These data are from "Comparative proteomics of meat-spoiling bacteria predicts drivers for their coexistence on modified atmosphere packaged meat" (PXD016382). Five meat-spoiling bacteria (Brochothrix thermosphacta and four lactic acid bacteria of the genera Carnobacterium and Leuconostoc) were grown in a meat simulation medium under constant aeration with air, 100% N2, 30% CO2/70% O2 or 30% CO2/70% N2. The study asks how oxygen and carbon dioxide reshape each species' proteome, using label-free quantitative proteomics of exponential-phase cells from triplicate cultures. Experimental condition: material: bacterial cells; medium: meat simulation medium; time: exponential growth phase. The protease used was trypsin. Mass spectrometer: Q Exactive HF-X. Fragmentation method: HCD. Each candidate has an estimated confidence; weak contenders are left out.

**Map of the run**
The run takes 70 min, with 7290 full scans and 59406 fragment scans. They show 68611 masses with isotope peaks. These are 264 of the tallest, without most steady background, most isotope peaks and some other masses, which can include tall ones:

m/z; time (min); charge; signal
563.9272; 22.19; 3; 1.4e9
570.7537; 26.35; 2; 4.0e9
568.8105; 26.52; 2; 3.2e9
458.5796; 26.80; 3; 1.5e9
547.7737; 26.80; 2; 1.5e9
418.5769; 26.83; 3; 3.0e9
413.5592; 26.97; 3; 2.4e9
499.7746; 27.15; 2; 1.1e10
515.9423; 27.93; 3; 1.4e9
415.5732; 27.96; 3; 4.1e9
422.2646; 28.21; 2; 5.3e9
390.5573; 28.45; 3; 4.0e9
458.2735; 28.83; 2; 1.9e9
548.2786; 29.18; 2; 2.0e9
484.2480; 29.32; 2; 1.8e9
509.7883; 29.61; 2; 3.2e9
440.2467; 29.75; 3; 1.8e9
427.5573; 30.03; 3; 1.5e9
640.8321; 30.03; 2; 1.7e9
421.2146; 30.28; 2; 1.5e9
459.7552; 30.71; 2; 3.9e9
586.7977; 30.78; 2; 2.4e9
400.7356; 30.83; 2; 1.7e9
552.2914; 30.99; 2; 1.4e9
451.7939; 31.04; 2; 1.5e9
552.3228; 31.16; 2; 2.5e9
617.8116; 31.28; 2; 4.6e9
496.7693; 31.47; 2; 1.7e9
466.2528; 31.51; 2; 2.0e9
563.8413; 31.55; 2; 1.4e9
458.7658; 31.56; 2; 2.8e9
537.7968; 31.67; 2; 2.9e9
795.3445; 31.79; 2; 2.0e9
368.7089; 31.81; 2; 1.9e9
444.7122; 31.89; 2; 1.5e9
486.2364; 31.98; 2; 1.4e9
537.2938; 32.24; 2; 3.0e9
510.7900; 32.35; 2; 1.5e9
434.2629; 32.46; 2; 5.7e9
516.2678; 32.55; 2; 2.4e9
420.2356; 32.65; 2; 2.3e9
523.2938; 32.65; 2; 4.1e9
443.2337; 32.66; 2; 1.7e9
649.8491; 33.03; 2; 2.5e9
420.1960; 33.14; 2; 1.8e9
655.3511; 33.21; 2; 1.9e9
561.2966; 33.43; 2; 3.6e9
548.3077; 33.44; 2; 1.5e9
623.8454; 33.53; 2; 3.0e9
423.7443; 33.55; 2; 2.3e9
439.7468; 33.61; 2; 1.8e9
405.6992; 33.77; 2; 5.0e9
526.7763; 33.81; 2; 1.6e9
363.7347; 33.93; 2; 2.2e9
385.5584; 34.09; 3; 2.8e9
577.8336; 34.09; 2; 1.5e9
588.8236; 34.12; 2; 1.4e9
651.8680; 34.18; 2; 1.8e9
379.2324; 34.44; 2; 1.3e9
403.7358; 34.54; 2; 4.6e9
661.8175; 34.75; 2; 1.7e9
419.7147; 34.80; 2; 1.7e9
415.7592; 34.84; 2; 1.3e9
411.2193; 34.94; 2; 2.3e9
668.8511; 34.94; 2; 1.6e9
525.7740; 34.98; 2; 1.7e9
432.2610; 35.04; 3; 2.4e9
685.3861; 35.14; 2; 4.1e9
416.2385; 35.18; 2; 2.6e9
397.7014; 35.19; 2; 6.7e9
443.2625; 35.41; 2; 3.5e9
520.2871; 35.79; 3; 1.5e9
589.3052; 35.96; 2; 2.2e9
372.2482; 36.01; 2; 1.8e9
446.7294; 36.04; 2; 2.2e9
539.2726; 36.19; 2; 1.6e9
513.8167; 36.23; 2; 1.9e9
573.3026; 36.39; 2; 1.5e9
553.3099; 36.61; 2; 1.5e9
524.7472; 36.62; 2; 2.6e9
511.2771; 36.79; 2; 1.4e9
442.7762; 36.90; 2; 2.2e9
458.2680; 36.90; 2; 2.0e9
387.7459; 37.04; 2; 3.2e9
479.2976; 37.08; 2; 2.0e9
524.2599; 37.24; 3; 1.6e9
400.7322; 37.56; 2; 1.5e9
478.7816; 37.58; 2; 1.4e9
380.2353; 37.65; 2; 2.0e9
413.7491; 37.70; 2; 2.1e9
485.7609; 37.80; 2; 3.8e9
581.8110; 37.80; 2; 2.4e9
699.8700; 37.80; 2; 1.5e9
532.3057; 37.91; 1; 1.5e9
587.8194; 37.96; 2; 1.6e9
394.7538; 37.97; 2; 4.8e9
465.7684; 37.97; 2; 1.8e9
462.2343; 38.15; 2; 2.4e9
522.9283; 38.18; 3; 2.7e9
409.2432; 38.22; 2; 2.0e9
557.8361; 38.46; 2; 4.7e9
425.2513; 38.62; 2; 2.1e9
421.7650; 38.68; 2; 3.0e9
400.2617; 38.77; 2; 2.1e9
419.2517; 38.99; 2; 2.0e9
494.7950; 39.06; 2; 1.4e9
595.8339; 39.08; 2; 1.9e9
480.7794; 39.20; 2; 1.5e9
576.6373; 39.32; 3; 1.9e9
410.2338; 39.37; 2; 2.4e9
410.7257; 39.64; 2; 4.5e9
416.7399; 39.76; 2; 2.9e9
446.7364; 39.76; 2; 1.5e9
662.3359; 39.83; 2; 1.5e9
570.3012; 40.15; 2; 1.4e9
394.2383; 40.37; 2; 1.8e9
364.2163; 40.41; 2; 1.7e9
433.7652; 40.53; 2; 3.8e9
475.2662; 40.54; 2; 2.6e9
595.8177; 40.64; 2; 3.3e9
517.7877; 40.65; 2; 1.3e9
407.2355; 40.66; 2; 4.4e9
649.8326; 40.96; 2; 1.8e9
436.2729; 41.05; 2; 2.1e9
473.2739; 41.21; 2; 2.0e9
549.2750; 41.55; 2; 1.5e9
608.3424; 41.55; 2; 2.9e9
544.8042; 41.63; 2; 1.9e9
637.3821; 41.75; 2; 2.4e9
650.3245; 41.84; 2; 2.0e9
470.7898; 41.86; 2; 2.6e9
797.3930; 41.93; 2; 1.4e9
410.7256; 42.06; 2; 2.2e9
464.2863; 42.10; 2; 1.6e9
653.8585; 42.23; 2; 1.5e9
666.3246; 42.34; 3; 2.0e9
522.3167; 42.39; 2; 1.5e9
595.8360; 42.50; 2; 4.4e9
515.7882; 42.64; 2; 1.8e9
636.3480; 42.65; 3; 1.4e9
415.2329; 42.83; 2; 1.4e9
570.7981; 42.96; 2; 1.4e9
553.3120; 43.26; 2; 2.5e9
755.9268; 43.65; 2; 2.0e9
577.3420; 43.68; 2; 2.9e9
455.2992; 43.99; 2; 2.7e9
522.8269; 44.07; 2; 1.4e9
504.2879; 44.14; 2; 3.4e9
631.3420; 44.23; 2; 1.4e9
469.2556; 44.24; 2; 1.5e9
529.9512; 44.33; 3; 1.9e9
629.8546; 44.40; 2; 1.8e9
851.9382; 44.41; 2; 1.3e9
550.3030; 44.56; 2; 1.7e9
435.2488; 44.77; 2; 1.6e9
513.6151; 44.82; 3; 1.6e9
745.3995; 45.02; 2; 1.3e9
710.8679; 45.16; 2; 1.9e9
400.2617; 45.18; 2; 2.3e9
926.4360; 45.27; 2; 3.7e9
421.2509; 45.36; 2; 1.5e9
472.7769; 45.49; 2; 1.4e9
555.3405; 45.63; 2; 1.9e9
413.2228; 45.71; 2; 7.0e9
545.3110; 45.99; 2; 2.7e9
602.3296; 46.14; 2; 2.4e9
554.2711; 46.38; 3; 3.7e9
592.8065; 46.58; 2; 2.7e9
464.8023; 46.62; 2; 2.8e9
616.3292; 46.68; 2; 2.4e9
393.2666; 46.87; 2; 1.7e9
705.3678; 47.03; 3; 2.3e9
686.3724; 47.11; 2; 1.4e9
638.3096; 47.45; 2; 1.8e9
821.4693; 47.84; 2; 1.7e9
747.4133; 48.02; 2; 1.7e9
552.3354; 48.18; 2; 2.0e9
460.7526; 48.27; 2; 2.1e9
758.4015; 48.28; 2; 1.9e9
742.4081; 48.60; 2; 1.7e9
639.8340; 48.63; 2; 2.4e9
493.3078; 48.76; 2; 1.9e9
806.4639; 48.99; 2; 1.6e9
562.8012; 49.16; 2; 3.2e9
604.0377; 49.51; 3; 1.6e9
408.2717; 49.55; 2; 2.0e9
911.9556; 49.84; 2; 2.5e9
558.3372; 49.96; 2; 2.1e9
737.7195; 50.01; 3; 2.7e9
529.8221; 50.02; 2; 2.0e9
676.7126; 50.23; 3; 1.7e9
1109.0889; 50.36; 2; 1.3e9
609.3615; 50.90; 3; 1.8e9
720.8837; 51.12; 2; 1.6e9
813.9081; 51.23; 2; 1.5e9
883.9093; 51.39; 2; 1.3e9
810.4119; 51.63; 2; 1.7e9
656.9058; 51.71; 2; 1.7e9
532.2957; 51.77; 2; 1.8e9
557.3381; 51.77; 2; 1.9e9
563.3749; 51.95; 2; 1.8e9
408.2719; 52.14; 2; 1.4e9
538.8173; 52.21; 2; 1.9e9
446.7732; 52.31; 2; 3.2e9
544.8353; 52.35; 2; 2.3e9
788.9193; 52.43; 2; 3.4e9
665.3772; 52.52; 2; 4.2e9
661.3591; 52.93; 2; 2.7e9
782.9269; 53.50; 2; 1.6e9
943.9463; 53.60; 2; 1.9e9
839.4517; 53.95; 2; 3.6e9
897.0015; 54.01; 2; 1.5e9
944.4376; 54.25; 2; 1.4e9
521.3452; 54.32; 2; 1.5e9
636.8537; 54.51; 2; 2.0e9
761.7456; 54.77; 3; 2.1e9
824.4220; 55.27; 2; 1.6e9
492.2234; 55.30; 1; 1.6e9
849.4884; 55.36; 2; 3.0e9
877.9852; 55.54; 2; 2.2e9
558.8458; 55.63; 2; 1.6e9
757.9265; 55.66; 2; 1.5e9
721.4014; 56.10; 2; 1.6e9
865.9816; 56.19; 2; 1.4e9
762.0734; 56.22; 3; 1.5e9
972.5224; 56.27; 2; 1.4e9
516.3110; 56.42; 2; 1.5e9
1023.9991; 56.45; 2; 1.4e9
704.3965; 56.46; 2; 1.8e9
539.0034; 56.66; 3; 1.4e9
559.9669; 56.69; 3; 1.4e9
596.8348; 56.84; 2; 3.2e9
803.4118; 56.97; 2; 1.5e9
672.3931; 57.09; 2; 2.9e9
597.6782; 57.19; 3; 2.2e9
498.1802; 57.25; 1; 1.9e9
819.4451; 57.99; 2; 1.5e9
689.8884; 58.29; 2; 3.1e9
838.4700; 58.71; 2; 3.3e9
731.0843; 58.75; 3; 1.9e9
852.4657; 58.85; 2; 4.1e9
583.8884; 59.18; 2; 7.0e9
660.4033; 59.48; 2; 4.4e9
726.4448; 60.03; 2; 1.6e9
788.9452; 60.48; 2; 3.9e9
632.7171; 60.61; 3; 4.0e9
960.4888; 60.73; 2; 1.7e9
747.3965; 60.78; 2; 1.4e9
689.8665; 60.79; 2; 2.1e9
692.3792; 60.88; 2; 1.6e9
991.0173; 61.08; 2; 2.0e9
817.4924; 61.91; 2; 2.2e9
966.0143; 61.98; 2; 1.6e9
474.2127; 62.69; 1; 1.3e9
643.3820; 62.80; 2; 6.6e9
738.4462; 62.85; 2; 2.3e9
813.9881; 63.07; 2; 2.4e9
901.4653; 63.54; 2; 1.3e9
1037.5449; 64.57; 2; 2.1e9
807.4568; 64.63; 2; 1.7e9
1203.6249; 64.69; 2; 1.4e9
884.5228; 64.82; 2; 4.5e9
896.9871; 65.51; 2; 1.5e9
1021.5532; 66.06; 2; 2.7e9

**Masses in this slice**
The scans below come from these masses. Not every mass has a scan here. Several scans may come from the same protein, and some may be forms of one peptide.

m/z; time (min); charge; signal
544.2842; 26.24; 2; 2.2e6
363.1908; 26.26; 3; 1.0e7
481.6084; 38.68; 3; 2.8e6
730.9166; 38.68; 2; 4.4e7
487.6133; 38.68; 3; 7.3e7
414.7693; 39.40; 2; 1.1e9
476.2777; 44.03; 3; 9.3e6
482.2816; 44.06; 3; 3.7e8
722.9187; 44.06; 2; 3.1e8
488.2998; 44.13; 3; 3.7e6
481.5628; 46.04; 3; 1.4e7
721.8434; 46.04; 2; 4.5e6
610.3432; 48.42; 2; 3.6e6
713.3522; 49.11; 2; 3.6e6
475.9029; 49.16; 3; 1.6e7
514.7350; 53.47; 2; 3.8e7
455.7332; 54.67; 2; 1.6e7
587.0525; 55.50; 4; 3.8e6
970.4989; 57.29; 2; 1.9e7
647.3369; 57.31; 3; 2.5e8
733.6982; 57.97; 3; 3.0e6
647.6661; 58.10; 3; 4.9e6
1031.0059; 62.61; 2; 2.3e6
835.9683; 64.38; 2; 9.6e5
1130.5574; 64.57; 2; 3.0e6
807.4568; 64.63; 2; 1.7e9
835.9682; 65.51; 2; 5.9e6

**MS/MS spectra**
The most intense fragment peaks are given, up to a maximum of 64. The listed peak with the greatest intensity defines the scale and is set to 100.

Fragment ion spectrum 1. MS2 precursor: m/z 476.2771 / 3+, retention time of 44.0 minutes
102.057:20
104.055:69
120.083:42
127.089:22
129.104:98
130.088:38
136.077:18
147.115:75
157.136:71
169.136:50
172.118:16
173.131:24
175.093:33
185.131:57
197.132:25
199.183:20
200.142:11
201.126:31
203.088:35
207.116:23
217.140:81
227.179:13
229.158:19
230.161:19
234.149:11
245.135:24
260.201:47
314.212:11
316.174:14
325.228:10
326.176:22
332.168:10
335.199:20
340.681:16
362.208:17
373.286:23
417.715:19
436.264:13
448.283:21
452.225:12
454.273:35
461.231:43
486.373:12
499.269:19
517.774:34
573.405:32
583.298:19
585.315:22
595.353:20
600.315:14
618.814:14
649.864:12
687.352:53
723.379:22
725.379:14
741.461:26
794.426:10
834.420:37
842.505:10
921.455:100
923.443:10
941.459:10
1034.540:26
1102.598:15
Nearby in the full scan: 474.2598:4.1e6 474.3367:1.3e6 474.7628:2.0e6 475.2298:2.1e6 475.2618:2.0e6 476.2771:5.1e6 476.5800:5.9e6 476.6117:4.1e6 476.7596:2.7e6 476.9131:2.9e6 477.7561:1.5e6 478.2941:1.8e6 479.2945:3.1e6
Peak identities: y1 = 147.115, y2 = 260.201, y3 = 373.286, y4 = 486.373, y5 = 573.405, y7 = 741.461, y8 = 842.505, y10 = 1102.598, y12(2+) = 649.864, b3 = 325.228, b4 = 454.273, b5 = 585.315, b9 = 941.459, y1-H2O = 129.104, y1-NH3 = 130.088, b4-H2O = 436.264, b7-H2O = 725.379, b9-H2O = 923.443, SLI internal = 314.212, PVE internal = 326.176, immonium E = 102.057, immonium M = 104.055
Sequence: KPVEMTGE[-18.0106]SLIIK (65%); or KPVEMT[-18.0106]GESLIIK (15%)

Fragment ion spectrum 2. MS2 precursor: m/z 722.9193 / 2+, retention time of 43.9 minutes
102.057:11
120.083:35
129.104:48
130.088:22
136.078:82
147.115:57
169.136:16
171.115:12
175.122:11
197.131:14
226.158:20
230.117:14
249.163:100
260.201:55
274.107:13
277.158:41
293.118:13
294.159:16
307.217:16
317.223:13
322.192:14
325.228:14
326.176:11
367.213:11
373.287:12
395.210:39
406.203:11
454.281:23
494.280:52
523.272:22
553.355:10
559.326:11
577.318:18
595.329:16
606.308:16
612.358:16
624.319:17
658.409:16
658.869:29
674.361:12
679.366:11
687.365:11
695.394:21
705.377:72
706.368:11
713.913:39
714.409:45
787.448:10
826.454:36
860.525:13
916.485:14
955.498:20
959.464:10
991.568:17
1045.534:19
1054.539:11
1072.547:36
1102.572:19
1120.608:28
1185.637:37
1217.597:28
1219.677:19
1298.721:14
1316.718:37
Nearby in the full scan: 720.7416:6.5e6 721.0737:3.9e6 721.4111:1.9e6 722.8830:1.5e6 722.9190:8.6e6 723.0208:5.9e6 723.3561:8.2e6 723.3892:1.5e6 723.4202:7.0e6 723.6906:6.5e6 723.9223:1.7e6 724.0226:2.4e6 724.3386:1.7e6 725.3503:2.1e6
Peak identities: y1 = 147.115, y2 = 260.201, y3 = 373.287, y8 = 860.525, y9 = 991.568, y10 = 1120.608, y11 = 1219.677, y12(2+) = 658.869, b2 = 226.158, b3 = 325.228, b9 = 959.464, b10 = 1072.547, b11 = 1185.637, b12 = 1298.721, y1-H2O = 129.104, y1-NH3 = 130.088, b3-H2O = 307.217, b10-H2O = 1054.539, prec-H2O(2+) = 713.913, prec-NH3(2+) = 714.409, GES internal = 274.107, PVE internal = 326.176, immonium E = 102.057
Sequence: KPVEMTGESLIIK (99%)
Probably co-isolated: LYEATSGEVDFEGTDVHAVK, charge 3, m/z 723.02; its peaks: b2 = 277.158, y3 = 317.223, b3 = 406.203, y4 = 454.281, y5 = 553.355, y8 = 826.454, y9 = 955.498, y10 = 1102.572, y11 = 1217.597

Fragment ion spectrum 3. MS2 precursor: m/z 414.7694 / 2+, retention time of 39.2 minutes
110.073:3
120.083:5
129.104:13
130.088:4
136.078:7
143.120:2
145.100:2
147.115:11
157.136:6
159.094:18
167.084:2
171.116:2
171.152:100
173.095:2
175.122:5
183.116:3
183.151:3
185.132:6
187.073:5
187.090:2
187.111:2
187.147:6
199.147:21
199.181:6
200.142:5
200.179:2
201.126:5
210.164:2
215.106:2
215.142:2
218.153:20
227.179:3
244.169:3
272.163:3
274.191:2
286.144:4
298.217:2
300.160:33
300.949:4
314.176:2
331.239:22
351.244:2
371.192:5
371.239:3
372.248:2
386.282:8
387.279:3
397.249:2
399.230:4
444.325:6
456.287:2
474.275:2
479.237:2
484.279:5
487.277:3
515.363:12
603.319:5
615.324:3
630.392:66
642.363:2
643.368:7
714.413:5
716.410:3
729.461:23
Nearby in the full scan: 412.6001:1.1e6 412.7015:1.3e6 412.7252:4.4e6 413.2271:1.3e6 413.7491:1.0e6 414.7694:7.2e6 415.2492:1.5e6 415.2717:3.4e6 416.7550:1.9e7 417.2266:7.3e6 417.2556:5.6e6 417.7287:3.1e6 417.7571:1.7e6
Peak identities: y1 = 147.115, y2 = 218.153, y3 = 331.239, y4 = 444.325, y5 = 515.363, y6 = 630.392, y7 = 729.461, b2 = 199.147, b3 = 314.176, y1-H2O = 129.104, y1-NH3 = 130.088, y2-H2O = 200.142, y2-NH3 = 201.126, a2 = 171.152, AL-CO internal = 157.136, AL internal = 185.132, DA internal = 187.073, VD-CO internal = 187.111, LI-CO internal = 199.181, VD internal = 215.106, LI internal = 227.179, VDA internal = 286.144, ALI internal = 298.217, DAL internal = 300.160, VDAL internal = 399.230
Sequence: VVDALIAK (50%); or VVDAILAK (50%)

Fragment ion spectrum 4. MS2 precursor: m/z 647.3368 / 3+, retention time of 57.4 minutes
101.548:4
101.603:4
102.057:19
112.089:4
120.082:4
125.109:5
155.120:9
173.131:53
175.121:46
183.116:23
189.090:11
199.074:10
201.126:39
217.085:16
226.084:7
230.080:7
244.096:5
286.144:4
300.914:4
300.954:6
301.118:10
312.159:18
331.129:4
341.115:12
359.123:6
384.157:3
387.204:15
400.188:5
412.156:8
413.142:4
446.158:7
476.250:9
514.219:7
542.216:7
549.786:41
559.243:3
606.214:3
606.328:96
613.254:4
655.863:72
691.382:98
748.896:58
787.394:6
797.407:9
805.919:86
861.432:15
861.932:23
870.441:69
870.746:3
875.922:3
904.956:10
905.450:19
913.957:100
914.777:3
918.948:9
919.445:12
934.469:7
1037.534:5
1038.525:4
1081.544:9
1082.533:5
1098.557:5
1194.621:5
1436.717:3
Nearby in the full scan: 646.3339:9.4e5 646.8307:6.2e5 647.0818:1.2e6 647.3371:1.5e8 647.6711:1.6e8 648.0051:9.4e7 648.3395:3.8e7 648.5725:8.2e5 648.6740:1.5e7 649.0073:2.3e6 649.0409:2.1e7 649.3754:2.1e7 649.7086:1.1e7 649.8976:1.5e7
Peak identities: y1 = 175.121, y3 = 387.204, y7(2+) = 476.250, y8 = 1098.557, y8(2+) = 549.786, y9(2+) = 606.328, y10(2+) = 655.863, y11(2+) = 691.382, y12(2+) = 748.896, y13(2+) = 805.919, y14(2+) = 870.441, y15(2+) = 913.957, b2 = 201.126, b5 = 559.243, y6-NH3 = 787.394, y7-NH3 = 934.469, y8-NH3 = 1081.544, y9-NH3 = 1194.621, y13-NH3(2+) = 797.407, y14-H2O(2+) = 861.432, y14-NH3(2+) = 861.932, y15-H2O(2+) = 904.956, y15-NH3(2+) = 905.450, b2-H2O = 183.116, b3-H2O = 312.159, b5-NH3 = 542.216, b6-NH3 = 613.254, a2 = 173.131, SE-CO internal = 189.090, SE-H2O internal = 199.074, SE internal = 217.085, EN-H2O internal = 226.084, ND internal = 230.080, EN internal = 244.096, DAV internal = 286.144, NDA internal = 301.118, SEN internal = 331.129, END-H2O internal = 341.115, END internal = 359.123, NDAV internal = 400.188, SEND internal = 446.158, immonium E = 102.057, immonium R-NH3 = 112.089, immonium F = 120.082
Sequence: LSENDAVIFFNFRPDR (99%)

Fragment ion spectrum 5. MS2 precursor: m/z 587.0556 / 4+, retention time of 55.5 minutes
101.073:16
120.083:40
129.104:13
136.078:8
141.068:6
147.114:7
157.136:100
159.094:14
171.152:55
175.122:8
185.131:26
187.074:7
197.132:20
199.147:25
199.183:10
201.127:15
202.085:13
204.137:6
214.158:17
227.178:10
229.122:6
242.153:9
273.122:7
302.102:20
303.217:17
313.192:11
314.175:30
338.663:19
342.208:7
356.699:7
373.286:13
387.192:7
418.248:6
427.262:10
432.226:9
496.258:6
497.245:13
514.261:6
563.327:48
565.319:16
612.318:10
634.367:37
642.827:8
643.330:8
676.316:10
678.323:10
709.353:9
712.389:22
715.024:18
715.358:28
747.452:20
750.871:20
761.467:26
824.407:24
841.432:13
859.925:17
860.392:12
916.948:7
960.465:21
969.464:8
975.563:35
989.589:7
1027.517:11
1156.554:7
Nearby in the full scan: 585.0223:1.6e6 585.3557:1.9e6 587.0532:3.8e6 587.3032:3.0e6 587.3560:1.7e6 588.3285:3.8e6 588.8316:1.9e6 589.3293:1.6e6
Peak identities: y1 = 147.114, y2 = 303.217, y3 = 418.248, y4 = 565.319, y5 = 712.389, y5(2+) = 356.699, y6 = 841.432, y7 = 1027.517, y7(2+) = 514.261, y8 = 1156.554, y9(2+) = 642.827, y11(2+) = 750.871, y12(2+) = 824.407, y13(2+) = 859.925, y14(2+) = 916.948, y15(2+) = 960.465, b2 = 185.131, b3 = 313.192, y1-H2O = 129.104, a2 = 157.136, SNA internal = 273.122, immonium Q = 101.073, immonium F = 120.083, immonium W = 159.094, y9(2+) 13C = 643.330
Sequence: AIQLSNAFTDKEWEFFDRK (99%)

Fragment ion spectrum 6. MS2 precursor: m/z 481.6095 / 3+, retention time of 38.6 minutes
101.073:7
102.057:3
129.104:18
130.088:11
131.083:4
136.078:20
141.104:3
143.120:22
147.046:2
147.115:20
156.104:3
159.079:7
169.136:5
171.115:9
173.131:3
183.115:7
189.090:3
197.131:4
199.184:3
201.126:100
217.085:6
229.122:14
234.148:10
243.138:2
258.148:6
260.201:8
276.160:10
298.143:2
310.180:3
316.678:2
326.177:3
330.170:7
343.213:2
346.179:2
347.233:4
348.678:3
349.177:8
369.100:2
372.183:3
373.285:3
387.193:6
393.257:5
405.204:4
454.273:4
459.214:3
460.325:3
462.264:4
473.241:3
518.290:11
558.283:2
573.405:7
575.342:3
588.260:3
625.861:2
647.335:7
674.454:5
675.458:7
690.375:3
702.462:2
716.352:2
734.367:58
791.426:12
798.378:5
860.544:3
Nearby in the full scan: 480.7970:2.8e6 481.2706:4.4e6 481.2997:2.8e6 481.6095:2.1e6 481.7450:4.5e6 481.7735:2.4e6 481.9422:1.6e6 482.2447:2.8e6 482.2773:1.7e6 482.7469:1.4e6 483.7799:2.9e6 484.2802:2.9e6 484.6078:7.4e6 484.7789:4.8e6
Peak identities: y1 = 147.115, y2 = 260.201, y3 = 373.285, y5 = 573.405, b4 = 454.273, y1-H2O = 129.104, y1-NH3 = 130.088, y6-NH3(2+) = 343.213, immonium E = 102.057
Sequence: KPVEM[+15.9949]T[-18.0106]GESLIIK (30%); or KPVEM[+15.9949]TGE[-18.0106]SLIIK (5%)

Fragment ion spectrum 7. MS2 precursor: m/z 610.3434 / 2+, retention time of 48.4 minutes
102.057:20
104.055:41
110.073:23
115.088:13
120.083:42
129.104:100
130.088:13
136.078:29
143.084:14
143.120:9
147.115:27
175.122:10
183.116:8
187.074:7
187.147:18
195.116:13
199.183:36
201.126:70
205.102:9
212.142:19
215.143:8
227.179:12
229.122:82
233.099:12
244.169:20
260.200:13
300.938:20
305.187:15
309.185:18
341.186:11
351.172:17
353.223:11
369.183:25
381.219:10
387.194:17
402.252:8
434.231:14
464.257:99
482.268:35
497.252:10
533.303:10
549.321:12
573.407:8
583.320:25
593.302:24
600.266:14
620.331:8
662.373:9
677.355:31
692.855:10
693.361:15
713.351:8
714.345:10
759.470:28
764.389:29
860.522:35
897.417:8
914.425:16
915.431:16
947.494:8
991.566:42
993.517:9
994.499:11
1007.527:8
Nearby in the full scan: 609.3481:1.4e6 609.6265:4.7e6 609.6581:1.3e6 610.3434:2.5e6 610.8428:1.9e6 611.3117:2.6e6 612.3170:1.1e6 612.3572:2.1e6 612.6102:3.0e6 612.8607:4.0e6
Relative to scan 2, this peptide measures about 225.15 Da lighter. The peaks in common include that scan's y1, y2, y8 and y9.
Peak identities: y1 = 147.115, y2 = 260.200, y5 = 573.407, y7 = 759.470, y8 = 860.522, y9 = 991.566, b2 = 229.122, y1-H2O = 129.104, y1-NH3 = 130.088, a2 = 201.126, GESL internal = 387.194, immonium E = 102.057, immonium M = 104.055
Sequence: VEMTGESLIIK (99%)

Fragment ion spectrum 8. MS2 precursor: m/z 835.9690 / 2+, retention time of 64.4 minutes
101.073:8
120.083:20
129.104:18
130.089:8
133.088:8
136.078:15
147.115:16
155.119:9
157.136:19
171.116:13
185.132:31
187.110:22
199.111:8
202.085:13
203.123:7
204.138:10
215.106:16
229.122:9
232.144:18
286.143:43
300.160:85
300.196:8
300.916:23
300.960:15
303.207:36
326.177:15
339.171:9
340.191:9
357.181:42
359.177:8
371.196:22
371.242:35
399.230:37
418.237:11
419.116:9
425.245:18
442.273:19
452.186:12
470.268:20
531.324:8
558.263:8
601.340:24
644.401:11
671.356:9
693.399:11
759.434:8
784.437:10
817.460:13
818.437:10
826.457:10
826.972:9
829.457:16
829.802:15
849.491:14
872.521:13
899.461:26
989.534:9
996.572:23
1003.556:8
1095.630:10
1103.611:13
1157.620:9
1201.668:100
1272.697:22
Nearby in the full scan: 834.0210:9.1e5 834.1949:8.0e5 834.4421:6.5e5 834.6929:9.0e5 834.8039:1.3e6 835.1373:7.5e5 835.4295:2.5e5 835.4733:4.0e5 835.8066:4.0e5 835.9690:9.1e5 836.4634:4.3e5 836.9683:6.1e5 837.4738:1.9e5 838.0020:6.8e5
Peak identities: y1 = 204.138, y2 = 303.207, y3 = 418.237, y4 = 531.324, y5 = 644.401, y6 = 759.434, y7 = 872.521, y8 = 1003.556, y10 = 1201.668, y10(2+) = 601.340, y11 = 1272.697, b2 = 185.132, b3 = 300.160, b4 = 399.230, b5 = 470.268, y1-NH3 = 187.110, a2 = 157.136, a5 = 442.273, prec-H2O(2+) = 826.972, VA internal = 171.116, PT internal = 199.111, DV internal = 215.106, LD internal = 229.122, ADV internal = 286.143, ADVA internal = 357.181, PTMLDL internal = 671.356
Sequence: LADVAPTMLDLLDVK[+57.0215] (30%); or LADVAPTMLDLLD[+57.0215]VK (10%)

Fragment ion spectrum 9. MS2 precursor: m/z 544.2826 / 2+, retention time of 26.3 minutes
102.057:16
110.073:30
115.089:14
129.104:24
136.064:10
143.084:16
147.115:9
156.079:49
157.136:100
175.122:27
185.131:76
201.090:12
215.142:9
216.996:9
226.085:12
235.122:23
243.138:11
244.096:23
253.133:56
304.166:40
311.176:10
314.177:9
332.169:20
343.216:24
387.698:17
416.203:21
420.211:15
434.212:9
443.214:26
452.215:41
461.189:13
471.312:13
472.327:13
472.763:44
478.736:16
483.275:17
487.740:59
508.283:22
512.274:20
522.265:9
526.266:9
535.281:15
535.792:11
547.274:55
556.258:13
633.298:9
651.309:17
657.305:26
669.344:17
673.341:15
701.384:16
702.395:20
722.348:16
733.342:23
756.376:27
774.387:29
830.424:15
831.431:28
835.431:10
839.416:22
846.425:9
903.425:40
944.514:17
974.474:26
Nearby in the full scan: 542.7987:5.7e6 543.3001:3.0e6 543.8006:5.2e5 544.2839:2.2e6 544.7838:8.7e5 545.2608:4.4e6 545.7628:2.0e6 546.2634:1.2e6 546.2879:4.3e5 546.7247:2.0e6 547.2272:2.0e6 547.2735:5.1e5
Peak identities: y1 = 156.079, y2 = 253.133, y3 = 416.203, y5 = 673.341, y6 = 774.387, y6(2+) = 387.698, y7 = 903.425, y8 = 974.474, y8(2+) = 487.740, b2 = 185.131, b3 = 314.177, b7 = 835.431, y2-H2O = 235.122, y6-H2O = 756.376, y7-H2O(2+) = 443.214, y8-H2O(2+) = 478.736, a2 = 157.136, prec-H2O(2+) = 535.281, AE internal = 201.090, TEKY internal = 522.265, immonium E = 102.057, immonium H = 110.073
Sequence: IAETEKYPH (99%)

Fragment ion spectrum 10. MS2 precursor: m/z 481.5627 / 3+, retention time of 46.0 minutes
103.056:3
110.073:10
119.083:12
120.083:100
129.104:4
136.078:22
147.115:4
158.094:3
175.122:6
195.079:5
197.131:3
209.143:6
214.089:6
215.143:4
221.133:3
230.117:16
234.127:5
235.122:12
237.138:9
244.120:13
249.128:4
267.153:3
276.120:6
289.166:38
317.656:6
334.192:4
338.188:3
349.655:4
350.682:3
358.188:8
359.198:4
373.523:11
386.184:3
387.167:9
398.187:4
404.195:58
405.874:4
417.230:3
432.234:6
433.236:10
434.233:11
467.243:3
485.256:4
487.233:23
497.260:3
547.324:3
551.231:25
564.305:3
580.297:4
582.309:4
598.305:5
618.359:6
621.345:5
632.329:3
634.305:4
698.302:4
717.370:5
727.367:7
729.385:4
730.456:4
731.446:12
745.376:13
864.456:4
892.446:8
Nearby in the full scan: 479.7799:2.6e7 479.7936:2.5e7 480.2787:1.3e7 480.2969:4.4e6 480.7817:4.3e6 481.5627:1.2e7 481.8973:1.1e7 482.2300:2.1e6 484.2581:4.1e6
Peak identities: y1 = 175.122, y3 = 289.166, y4 = 404.195, y5 = 551.231, y5(2+) = 276.120, y6 = 698.302, y6(2+) = 349.655, b3 = 398.187, b4 = 497.260, b5 = 598.305, b6 = 745.376, b7 = 892.446, y1-NH3 = 158.094, y4-H2O = 386.184, y4-NH3 = 387.167, y5-CH4SO = 487.233, y5-CH4SO(2+) = 244.120, y6-CH4SO = 634.305, y6-CH4SO(2+) = 317.656, b5-H2O = 580.297, b6-H2O = 727.367, a7 = 864.456, HV-CO internal = 209.143, TF-CO internal = 221.133, PH internal = 235.122, HV internal = 237.138, TF internal = 249.128, PHV internal = 334.192, HVT internal = 338.188, HVTF internal = 485.256, PHVTF internal = 582.309, PHVTFF internal = 729.385, immonium H = 110.073, immonium F = 120.083, immonium Y = 136.078
Sequence: YPHVTFFM[+15.9949]N[+0.9840]GGR (99%)

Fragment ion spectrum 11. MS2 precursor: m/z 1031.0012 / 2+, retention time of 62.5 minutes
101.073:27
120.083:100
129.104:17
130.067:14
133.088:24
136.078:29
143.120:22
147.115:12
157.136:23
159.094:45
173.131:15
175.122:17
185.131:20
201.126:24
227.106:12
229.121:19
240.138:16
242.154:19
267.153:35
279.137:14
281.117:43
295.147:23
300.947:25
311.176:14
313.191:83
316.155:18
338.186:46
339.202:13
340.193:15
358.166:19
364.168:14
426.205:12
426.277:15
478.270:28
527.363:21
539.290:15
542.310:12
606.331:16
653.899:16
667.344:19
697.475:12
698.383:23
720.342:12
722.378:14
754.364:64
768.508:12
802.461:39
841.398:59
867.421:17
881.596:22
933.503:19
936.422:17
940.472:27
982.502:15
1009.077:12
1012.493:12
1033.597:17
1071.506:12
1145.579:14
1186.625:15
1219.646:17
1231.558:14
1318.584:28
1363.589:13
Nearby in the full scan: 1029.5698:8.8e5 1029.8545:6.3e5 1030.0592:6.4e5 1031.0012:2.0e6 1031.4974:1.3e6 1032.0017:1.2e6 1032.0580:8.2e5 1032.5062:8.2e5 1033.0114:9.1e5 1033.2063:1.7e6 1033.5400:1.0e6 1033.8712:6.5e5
Against scan 5, this peptide measures about 284.21 Da lighter. The peaks in common include that scan's b2 and b3. Shifted by that mass: scan 5's y4 to 281.117 (y2 here).
Peak identities: y2 = 281.117, b2 = 185.131, b3 = 313.191, b4 = 426.277, a2 = 157.136, immonium Q = 101.073, immonium F = 120.083, immonium W = 159.094
Sequence: AIQLSNAFTDKEWEFFD (50%)

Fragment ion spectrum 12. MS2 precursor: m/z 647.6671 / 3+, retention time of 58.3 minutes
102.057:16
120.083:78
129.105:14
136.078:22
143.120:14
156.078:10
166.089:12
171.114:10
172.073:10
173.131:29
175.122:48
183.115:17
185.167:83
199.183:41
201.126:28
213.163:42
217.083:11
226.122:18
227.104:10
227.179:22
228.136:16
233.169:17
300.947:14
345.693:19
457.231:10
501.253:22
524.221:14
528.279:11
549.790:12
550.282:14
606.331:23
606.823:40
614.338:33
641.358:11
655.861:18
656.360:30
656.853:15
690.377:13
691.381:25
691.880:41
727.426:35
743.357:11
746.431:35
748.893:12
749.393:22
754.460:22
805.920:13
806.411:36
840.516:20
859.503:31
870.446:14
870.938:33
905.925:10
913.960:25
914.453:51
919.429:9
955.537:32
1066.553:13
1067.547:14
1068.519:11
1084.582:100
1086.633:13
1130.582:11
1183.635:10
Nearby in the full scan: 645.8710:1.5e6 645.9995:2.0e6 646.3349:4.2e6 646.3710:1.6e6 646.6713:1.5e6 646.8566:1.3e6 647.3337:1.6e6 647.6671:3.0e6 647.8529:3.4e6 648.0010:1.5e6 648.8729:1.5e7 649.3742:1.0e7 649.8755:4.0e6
Against scan 4, the neutral mass is about 0.99 Da heavier. Recurring here: scan 4's b2 and y1. Moved by the same mass, divided by the ion's charge: that scan's y8(2+) to 550.282, y9(2+) to 606.823, y10(2+) to 656.360, y11(2+) to 691.880, y12(2+) to 749.393.
Peak identities: y1 = 175.122, y5 = 690.377, y5(2+) = 345.693, y8(2+) = 550.282, y9(2+) = 606.823, y10(2+) = 656.360, y11(2+) = 691.880, y12(2+) = 749.393, y13(2+) = 806.411, y14(2+) = 870.938, y15(2+) = 914.453, b2 = 201.126, y15-NH3(2+) = 905.925, b2-H2O = 183.115, a2 = 173.131, immonium E = 102.057, immonium F = 120.083
Sequence: LSENDAVIFFN[+0.9840]FRPDR (85%)

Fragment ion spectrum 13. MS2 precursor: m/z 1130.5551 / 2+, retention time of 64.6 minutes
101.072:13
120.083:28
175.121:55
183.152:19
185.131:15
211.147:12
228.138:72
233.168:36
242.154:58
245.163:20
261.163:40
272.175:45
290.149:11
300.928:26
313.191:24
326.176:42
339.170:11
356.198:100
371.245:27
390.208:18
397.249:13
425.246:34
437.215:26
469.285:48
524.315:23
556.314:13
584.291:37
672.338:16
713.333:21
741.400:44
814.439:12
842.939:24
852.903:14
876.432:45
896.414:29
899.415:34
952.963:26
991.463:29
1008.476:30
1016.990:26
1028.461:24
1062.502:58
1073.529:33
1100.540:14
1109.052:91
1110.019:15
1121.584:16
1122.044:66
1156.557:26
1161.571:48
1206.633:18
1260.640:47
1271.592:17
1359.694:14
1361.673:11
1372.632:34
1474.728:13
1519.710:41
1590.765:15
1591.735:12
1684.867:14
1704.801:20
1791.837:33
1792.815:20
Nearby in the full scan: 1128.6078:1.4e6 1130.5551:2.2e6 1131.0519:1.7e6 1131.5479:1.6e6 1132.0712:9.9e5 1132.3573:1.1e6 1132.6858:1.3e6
Peak identities: y1 = 175.121, y2 = 290.149, y3 = 437.215, y4 = 584.291, y5 = 713.333, y6 = 899.415, y7 = 1028.461, y8 = 1156.557, y9 = 1271.592, y10 = 1372.632, y11 = 1519.710, y12 = 1590.765, y13 = 1704.801, y13(2+) = 852.903, y14 = 1791.837, y14(2+) = 896.414, y15(2+) = 952.963, y16(2+) = 1016.990, y17(2+) = 1073.529, b2 = 228.138, b3 = 356.198, b4 = 469.285, b5 = 556.314, b7 = 741.400, b12 = 1361.673, y16-NH3(2+) = 1008.476, b3-NH3 = 339.170, b12-H2O(2+) = 672.338, prec-NH3(2+) = 1122.044, IQ internal = 242.154, immonium Q = 101.072, immonium F = 120.083
Sequence: [+43.0058]-AIQLSNAFTDKEWEFFDR (90%)

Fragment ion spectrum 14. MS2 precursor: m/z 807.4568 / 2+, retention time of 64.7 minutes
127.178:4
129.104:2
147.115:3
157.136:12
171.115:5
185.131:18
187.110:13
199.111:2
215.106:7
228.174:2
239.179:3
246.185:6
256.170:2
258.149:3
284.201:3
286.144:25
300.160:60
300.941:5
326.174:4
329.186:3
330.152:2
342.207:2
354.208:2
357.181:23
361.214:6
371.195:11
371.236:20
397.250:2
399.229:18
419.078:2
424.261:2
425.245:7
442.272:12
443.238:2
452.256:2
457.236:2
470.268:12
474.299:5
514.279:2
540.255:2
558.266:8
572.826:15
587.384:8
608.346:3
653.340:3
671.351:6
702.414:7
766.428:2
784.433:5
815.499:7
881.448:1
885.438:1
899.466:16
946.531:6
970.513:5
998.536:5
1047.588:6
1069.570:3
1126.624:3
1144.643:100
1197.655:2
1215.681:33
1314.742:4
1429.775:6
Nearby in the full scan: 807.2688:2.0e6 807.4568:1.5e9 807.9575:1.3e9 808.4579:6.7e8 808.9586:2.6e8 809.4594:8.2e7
Peak identities: y1 = 147.115, y2 = 246.185, y3 = 361.214, y4 = 474.299, y5 = 587.384, y6 = 702.414, y7 = 815.499, y9 = 1047.588, y10 = 1144.643, y10(2+) = 572.826, y11 = 1215.681, y11(2+) = 608.346, y12 = 1314.742, y13 = 1429.775, b2 = 185.131, b3 = 300.160, b4 = 399.229, b5 = 470.268, y1-H2O = 129.104, y2-H2O = 228.174, y10-H2O = 1126.624, b5-H2O = 452.256, a2 = 157.136, a4 = 371.236, a5 = 442.272, VA internal = 171.115, DV-CO internal = 187.110, PT internal = 199.111, DV internal = 215.106, ADV internal = 286.144, PTM internal = 330.152, LDL internal = 342.207, ADVA internal = 357.181, PTML internal = 443.238, DLLD internal = 457.236, PTMLD internal = 558.266, PTMLDL internal = 671.351
Sequence: LADVAPTMLDLLDVK (99%)

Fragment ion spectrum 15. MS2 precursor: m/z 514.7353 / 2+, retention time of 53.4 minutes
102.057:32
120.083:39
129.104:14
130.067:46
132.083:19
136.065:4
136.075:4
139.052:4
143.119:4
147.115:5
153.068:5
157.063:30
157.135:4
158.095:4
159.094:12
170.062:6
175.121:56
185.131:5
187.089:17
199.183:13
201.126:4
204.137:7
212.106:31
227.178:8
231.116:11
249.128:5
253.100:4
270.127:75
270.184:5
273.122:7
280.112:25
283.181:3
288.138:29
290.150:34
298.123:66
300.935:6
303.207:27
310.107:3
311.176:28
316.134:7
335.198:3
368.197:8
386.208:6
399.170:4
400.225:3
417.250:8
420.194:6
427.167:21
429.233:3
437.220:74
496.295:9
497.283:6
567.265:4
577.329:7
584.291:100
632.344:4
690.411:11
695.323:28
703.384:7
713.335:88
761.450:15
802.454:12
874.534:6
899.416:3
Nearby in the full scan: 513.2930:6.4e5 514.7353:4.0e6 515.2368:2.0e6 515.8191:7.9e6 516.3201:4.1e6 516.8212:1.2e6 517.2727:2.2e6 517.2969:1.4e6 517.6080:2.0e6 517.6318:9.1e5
Relative to scan 13, the neutral mass is about 1231.64 Da lighter. Recurring here: scan 13's y1, y2, y3, y4, y5 and y6.
Peak identities: y1 = 175.121, y2 = 290.150, y3 = 437.220, y4 = 584.291, y5 = 713.335, y6 = 899.416, b2 = 316.134, y1-NH3 = 158.095, y2-NH3 = 273.122, y3-NH3 = 420.194, y4-NH3 = 567.265, y5-H2O = 695.323, b2-H2O = 298.123, b3-H2O = 427.167, a1 = 102.057, a2 = 288.138, immonium F = 120.083, immonium W = 159.094
Sequence: EWEFFDR (99%)

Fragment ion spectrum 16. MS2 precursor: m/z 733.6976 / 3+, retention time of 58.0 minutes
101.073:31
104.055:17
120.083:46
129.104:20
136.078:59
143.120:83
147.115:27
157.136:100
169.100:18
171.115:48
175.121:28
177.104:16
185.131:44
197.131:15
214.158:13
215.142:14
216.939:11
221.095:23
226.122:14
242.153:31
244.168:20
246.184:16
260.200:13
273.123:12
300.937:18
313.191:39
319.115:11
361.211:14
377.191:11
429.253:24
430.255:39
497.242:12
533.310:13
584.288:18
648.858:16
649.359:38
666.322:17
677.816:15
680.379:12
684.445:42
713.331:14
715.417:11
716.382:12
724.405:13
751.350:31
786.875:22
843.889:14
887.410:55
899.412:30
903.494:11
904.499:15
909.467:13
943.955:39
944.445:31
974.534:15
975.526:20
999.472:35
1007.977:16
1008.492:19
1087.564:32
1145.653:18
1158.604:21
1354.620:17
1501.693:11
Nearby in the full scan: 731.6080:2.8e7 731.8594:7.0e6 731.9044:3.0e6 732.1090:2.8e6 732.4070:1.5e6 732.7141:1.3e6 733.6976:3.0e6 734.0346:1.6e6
Peak identities: y1 = 175.121, y4 = 584.288, y5 = 713.331, y6 = 899.412, y10 = 1354.620, y10(2+) = 677.816, y11 = 1501.693, y11(2+) = 751.350, y12(2+) = 786.875, y13(2+) = 843.889, y14(2+) = 887.410, y15(2+) = 943.955, y16(2+) = 1007.977, b2 = 185.131, b3 = 313.191, y2-NH3 = 273.123, y16-NH3(2+) = 999.472, b7-H2O = 680.379, a2 = 157.136, immonium Q = 101.073, immonium F = 120.083
Sequence: AIQLSNAFTD[-18.0106]KEWEFFDR (40%); or AIQLSNAFT[-18.0106]DKEWEFFDR (30%); or AIQLSNAFTDKE[-18.0106]WEFFDR (15%)

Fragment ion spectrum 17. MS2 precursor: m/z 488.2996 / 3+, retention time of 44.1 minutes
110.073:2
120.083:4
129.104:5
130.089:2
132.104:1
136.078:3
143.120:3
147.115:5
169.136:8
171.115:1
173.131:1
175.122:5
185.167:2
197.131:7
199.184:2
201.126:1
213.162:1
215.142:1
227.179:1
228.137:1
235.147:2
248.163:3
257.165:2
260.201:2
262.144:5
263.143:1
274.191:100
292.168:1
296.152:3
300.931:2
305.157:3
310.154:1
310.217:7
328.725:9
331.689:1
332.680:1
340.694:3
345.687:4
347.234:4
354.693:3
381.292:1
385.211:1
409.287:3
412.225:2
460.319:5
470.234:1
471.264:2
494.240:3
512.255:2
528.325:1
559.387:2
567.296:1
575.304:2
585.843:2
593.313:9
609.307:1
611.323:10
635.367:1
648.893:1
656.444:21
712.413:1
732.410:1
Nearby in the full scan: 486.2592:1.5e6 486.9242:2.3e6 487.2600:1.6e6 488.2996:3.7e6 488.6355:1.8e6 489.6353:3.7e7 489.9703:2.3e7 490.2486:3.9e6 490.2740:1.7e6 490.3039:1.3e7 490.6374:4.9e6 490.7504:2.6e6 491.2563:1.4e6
Peak identities: y1 = 147.115, y2 = 248.163, y3 = 347.234, y4 = 460.319, y5 = 559.387, y6 = 656.444, y6(2+) = 328.725, b3 = 310.154, b5 = 512.255, b6 = 611.323, b7(2+) = 354.693, y1-H2O = 129.104, y1-NH3 = 130.089, b5-H2O = 494.240, b6-H2O = 593.313, b7-H2O(2+) = 345.687, PVI internal = 310.217, VPVI internal = 409.287, immonium H = 110.073
Sequence: TAHTTVPVPVIVTK (99%)

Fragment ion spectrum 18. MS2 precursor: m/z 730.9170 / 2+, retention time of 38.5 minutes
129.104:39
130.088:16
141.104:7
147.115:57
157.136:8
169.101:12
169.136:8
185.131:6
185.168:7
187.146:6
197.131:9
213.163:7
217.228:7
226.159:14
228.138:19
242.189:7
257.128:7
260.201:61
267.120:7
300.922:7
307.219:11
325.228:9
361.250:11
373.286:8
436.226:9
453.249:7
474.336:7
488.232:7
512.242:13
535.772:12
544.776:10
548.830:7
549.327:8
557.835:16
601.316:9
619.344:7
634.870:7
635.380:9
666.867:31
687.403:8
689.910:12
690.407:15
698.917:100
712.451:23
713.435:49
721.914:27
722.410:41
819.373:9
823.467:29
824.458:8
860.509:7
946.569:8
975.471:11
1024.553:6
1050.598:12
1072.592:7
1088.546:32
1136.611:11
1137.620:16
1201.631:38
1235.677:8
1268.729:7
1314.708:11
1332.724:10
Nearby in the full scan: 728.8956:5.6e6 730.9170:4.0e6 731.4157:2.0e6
Relative to scan 2, the neutral mass is about 16.00 Da heavier. Recurring here: that scan's b2, b3, y1, y2 and y3. Shifted by that mass: that scan's b10 to 1088.546, b11 to 1201.631, b12 to 1314.708, y10 to 1136.611, y11 to 1235.677.
Peak identities: y1 = 147.115, y2 = 260.201, y3 = 373.286, y10 = 1136.611, y11 = 1235.677, y12 = 1332.724, y12(2+) = 666.867, b2 = 226.159, b3 = 325.228, b9(2+) = 488.232, b10 = 1088.546, b10(2+) = 544.776, b11 = 1201.631, b11(2+) = 601.316, b12 = 1314.708, y1-H2O = 129.104, y1-NH3 = 130.088, y2-H2O = 242.189, y12-CH4SO = 1268.729, y12-CH4SO(2+) = 634.870, b3-H2O = 307.219, b10-CH4SO = 1024.553, b10-H2O(2+) = 535.772, prec-CH4SO(2+) = 698.917, prec-H2O(2+) = 721.914, prec-H2O(2+) 13C = 722.410
Sequence: KPVEM[+15.9949]TGESLIIK (99%)

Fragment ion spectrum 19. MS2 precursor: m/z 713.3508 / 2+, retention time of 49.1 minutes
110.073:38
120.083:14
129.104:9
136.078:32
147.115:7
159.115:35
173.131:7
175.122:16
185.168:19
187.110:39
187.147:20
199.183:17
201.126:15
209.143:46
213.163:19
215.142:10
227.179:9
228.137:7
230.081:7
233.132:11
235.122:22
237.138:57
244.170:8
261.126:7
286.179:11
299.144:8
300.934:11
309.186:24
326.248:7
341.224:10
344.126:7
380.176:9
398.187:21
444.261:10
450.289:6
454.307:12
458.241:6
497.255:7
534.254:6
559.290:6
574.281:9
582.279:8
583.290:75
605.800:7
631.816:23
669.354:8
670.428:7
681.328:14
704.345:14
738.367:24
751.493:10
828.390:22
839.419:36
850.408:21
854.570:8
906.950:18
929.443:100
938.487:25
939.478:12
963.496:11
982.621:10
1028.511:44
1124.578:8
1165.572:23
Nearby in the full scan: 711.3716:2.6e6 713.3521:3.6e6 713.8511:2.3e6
Against scan 10, the neutral mass is about 16.98 Da lighter. The peaks in common include scan 10's b3, b4 and y1. Shifted by that mass: scan 10's y5 to 534.254, y6 to 681.328.
Peak identities: y1 = 175.122, y5 = 534.254, y6 = 681.328, y7 = 828.390, y8 = 929.443, y9 = 1028.511, y10 = 1165.572, y10(2+) = 583.290, y11(2+) = 631.816, b2 = 261.126, b3 = 398.187, b4 = 497.255, y10-H2O(2+) = 574.281, b3-H2O = 380.176, a2 = 233.132, prec-H2O(2+) = 704.345, VT-CO internal = 173.131, VT internal = 201.126, HV-CO internal = 209.143, PH internal = 235.122, HV internal = 237.138, immonium H = 110.073, immonium F = 120.083, immonium Y = 136.078
Sequence: YPHVTFFMNGGR (99%)

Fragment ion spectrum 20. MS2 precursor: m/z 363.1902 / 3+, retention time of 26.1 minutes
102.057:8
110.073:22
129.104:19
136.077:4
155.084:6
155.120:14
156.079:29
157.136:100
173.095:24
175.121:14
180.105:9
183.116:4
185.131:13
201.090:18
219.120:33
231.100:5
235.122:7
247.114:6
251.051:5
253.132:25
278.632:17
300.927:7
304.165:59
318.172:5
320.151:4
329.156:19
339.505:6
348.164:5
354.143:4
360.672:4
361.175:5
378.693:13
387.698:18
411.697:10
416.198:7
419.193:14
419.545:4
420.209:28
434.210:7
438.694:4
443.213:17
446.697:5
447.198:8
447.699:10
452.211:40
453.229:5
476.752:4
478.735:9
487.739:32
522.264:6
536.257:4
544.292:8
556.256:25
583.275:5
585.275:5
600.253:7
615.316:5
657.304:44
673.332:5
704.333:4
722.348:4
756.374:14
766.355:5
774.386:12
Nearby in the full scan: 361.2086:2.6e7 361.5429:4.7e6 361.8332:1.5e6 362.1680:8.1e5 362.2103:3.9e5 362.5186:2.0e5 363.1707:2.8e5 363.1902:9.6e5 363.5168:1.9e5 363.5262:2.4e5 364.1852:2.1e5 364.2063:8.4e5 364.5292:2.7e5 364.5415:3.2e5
The same neutral mass as scan 9, in a different charge state and at about the same time. Recurring here: that scan's b2, y1, y2, y3, y5, y6, y6(2+) and y8(2+).
Peak identities: y1 = 156.079, y2 = 253.132, y3 = 416.198, y4 = 544.292, y5 = 673.332, y6 = 774.386, y6(2+) = 387.698, y8(2+) = 487.739, b2 = 185.131, y2-H2O = 235.122, y6-H2O = 756.374, y6-H2O(2+) = 378.693, y7-H2O(2+) = 443.213, y8-H2O(2+) = 478.735, a2 = 157.136, AE-CO internal = 173.095, AE internal = 201.090, ET internal = 231.100, TEKY internal = 522.264, immonium E = 102.057, immonium H = 110.073, immonium Y = 136.077
Sequence: IAETEKYPH (99%)

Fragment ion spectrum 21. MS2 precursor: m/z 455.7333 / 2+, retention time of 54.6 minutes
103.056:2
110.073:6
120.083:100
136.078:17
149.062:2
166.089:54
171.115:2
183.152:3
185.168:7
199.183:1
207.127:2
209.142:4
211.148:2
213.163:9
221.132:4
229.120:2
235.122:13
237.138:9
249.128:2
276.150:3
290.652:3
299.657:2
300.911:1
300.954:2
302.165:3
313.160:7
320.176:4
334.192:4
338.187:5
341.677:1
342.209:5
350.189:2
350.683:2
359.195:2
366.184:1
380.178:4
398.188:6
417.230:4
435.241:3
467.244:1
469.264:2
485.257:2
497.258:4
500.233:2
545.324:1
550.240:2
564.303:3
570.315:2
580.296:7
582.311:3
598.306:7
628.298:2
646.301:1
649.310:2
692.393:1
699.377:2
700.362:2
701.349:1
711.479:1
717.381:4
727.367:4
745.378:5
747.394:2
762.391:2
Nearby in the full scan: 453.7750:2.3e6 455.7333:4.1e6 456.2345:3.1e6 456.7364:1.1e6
Compared with scan 19, the neutral mass is about 515.24 Da lighter. Recurring here: that scan's b3 and b4. Moved by the same mass: that scan's y6 to 166.089 (y1 here), y7 to 313.160 (y2 here).
Peak identities: y1 = 166.089, y2 = 313.160, y6 = 747.394, b3 = 398.188, b4 = 497.258, b5 = 598.306, b5(2+) = 299.657, b6 = 745.378, b3-H2O = 380.178, b5-H2O = 580.296, b5-H2O(2+) = 290.652, b6-H2O = 727.367, a4 = 469.264, a5 = 570.315, a6 = 717.381, PH-CO internal = 207.127, HV-CO internal = 209.142, TF-CO internal = 221.132, PH internal = 235.122, HV internal = 237.138, TF internal = 249.128, HVT-H2O internal = 320.176, PHV internal = 334.192, HVT internal = 338.187, PHVT internal = 435.241, HVTF internal = 485.257, PHVTF internal = 582.311, immonium H = 110.073, immonium F = 120.083, immonium Y = 136.078
Sequence: YPHVTFF (95%)

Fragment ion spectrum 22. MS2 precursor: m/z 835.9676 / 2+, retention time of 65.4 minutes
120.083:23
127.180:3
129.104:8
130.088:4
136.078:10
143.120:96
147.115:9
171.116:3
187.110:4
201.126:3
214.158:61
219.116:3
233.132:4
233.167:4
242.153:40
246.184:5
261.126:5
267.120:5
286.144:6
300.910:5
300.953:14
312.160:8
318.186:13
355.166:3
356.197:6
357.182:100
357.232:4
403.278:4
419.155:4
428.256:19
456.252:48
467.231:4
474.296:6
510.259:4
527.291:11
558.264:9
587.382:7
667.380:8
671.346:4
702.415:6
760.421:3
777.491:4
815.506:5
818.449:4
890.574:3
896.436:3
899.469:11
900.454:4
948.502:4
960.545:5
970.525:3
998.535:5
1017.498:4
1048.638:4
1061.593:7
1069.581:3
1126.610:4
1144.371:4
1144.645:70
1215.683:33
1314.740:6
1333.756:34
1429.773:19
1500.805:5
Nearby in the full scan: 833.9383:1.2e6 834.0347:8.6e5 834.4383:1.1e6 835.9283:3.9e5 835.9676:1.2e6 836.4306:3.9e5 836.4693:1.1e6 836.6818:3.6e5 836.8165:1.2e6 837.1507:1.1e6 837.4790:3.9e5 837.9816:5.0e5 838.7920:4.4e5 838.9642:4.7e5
Against scan 14, this peptide measures about 57.02 Da heavier. Shared peaks include scan 14's y4, y5, y6, y7, y10, y11, y12 and y13. Moved by the same mass: that scan's b2 to 242.153, b3 to 357.182, b4 to 456.252, b5 to 527.291.
Peak identities: y1 = 147.115, y2 = 246.184, y4 = 474.296, y5 = 587.382, y6 = 702.415, y7 = 815.506, y10 = 1144.645, y11 = 1215.683, y12 = 1314.740, y13 = 1429.773, y14 = 1500.805, b1 = 171.116, b2 = 242.153, b3 = 357.182, b4 = 456.252, b5 = 527.291, y1-H2O = 129.104, y1-NH3 = 130.088, a1 = 143.120, a2 = 214.158, a4 = 428.256, ADV internal = 286.144, PTMLD internal = 558.264
Sequence: [+57.0215]-LADVAPTMLDLLDVK (85%)

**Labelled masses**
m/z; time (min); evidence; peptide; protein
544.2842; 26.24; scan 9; IAETEKYPH; pgm
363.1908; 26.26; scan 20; IAETEKYPH; pgm
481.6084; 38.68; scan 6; KPVEM[+15.9949]T[-18.0106]GESLIIK (only a guess); pgm, if the peptide is right
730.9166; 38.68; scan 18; KPVEM[+15.9949]TGESLIIK; pgm
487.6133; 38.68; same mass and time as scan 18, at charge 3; KPVEM[+15.9949]TGESLIIK; pgm
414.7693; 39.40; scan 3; VVDALIAK (I or L uncertain); pgm
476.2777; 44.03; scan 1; KPVEMTGE[-18.0106]SLIIK (site uncertain); pgm
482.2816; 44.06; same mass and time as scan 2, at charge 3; KPVEMTGESLIIK; pgm
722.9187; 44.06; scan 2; KPVEMTGESLIIK; pgm
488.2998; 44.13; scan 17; TAHTTVPVPVIVTK; pgm
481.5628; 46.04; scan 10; YPHVTFFM[+15.9949]N[+0.9840]GGR; pgm
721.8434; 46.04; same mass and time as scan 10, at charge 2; YPHVTFFM[+15.9949]N[+0.9840]GGR; pgm
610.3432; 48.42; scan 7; VEMTGESLIIK; pgm
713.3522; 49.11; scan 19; YPHVTFFMNGGR; pgm
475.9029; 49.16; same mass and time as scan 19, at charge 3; YPHVTFFMNGGR; pgm
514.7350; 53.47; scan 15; EWEFFDR; pgm
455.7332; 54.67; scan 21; YPHVTFF; pgm
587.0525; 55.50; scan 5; AIQLSNAFTDKEWEFFDRK; pgm
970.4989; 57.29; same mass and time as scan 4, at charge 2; LSENDAVIFFNFRPDR; pgm
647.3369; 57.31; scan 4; LSENDAVIFFNFRPDR; pgm
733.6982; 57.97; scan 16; AIQLSNAFTD[-18.0106]KEWEFFDR (site uncertain); pgm
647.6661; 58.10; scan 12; LSENDAVIFFN[+0.9840]FRPDR; pgm
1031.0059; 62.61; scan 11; AIQLSNAFTDKEWEFFD (uncertain); pgm, if the peptide is right
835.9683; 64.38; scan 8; LADVAPTMLDLLDVK[+57.0215] (only a guess); pgm, if the peptide is right
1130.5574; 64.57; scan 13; [+43.0058]-AIQLSNAFTDKEWEFFDR; pgm
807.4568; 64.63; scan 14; LADVAPTMLDLLDVK; pgm
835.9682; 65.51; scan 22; [+57.0215]-LADVAPTMLDLLDVK; pgm

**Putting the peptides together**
- Scans 1, 2, 3, 4, 5, 7, 9, 10, 12, 13, 14, 15, 16, 17, 18, 19, 20, 21 and 22: 12 peptides of 2,3-bisphosphoglycerate-independent phosphoglycerate mutase (pgm, A0A2X0R8V4). These scans cover residues 248-282, 329-346, 426-433, 458-471 and 482-509 of its 509 residues. Scans 6, 8 and 11 may belong here too.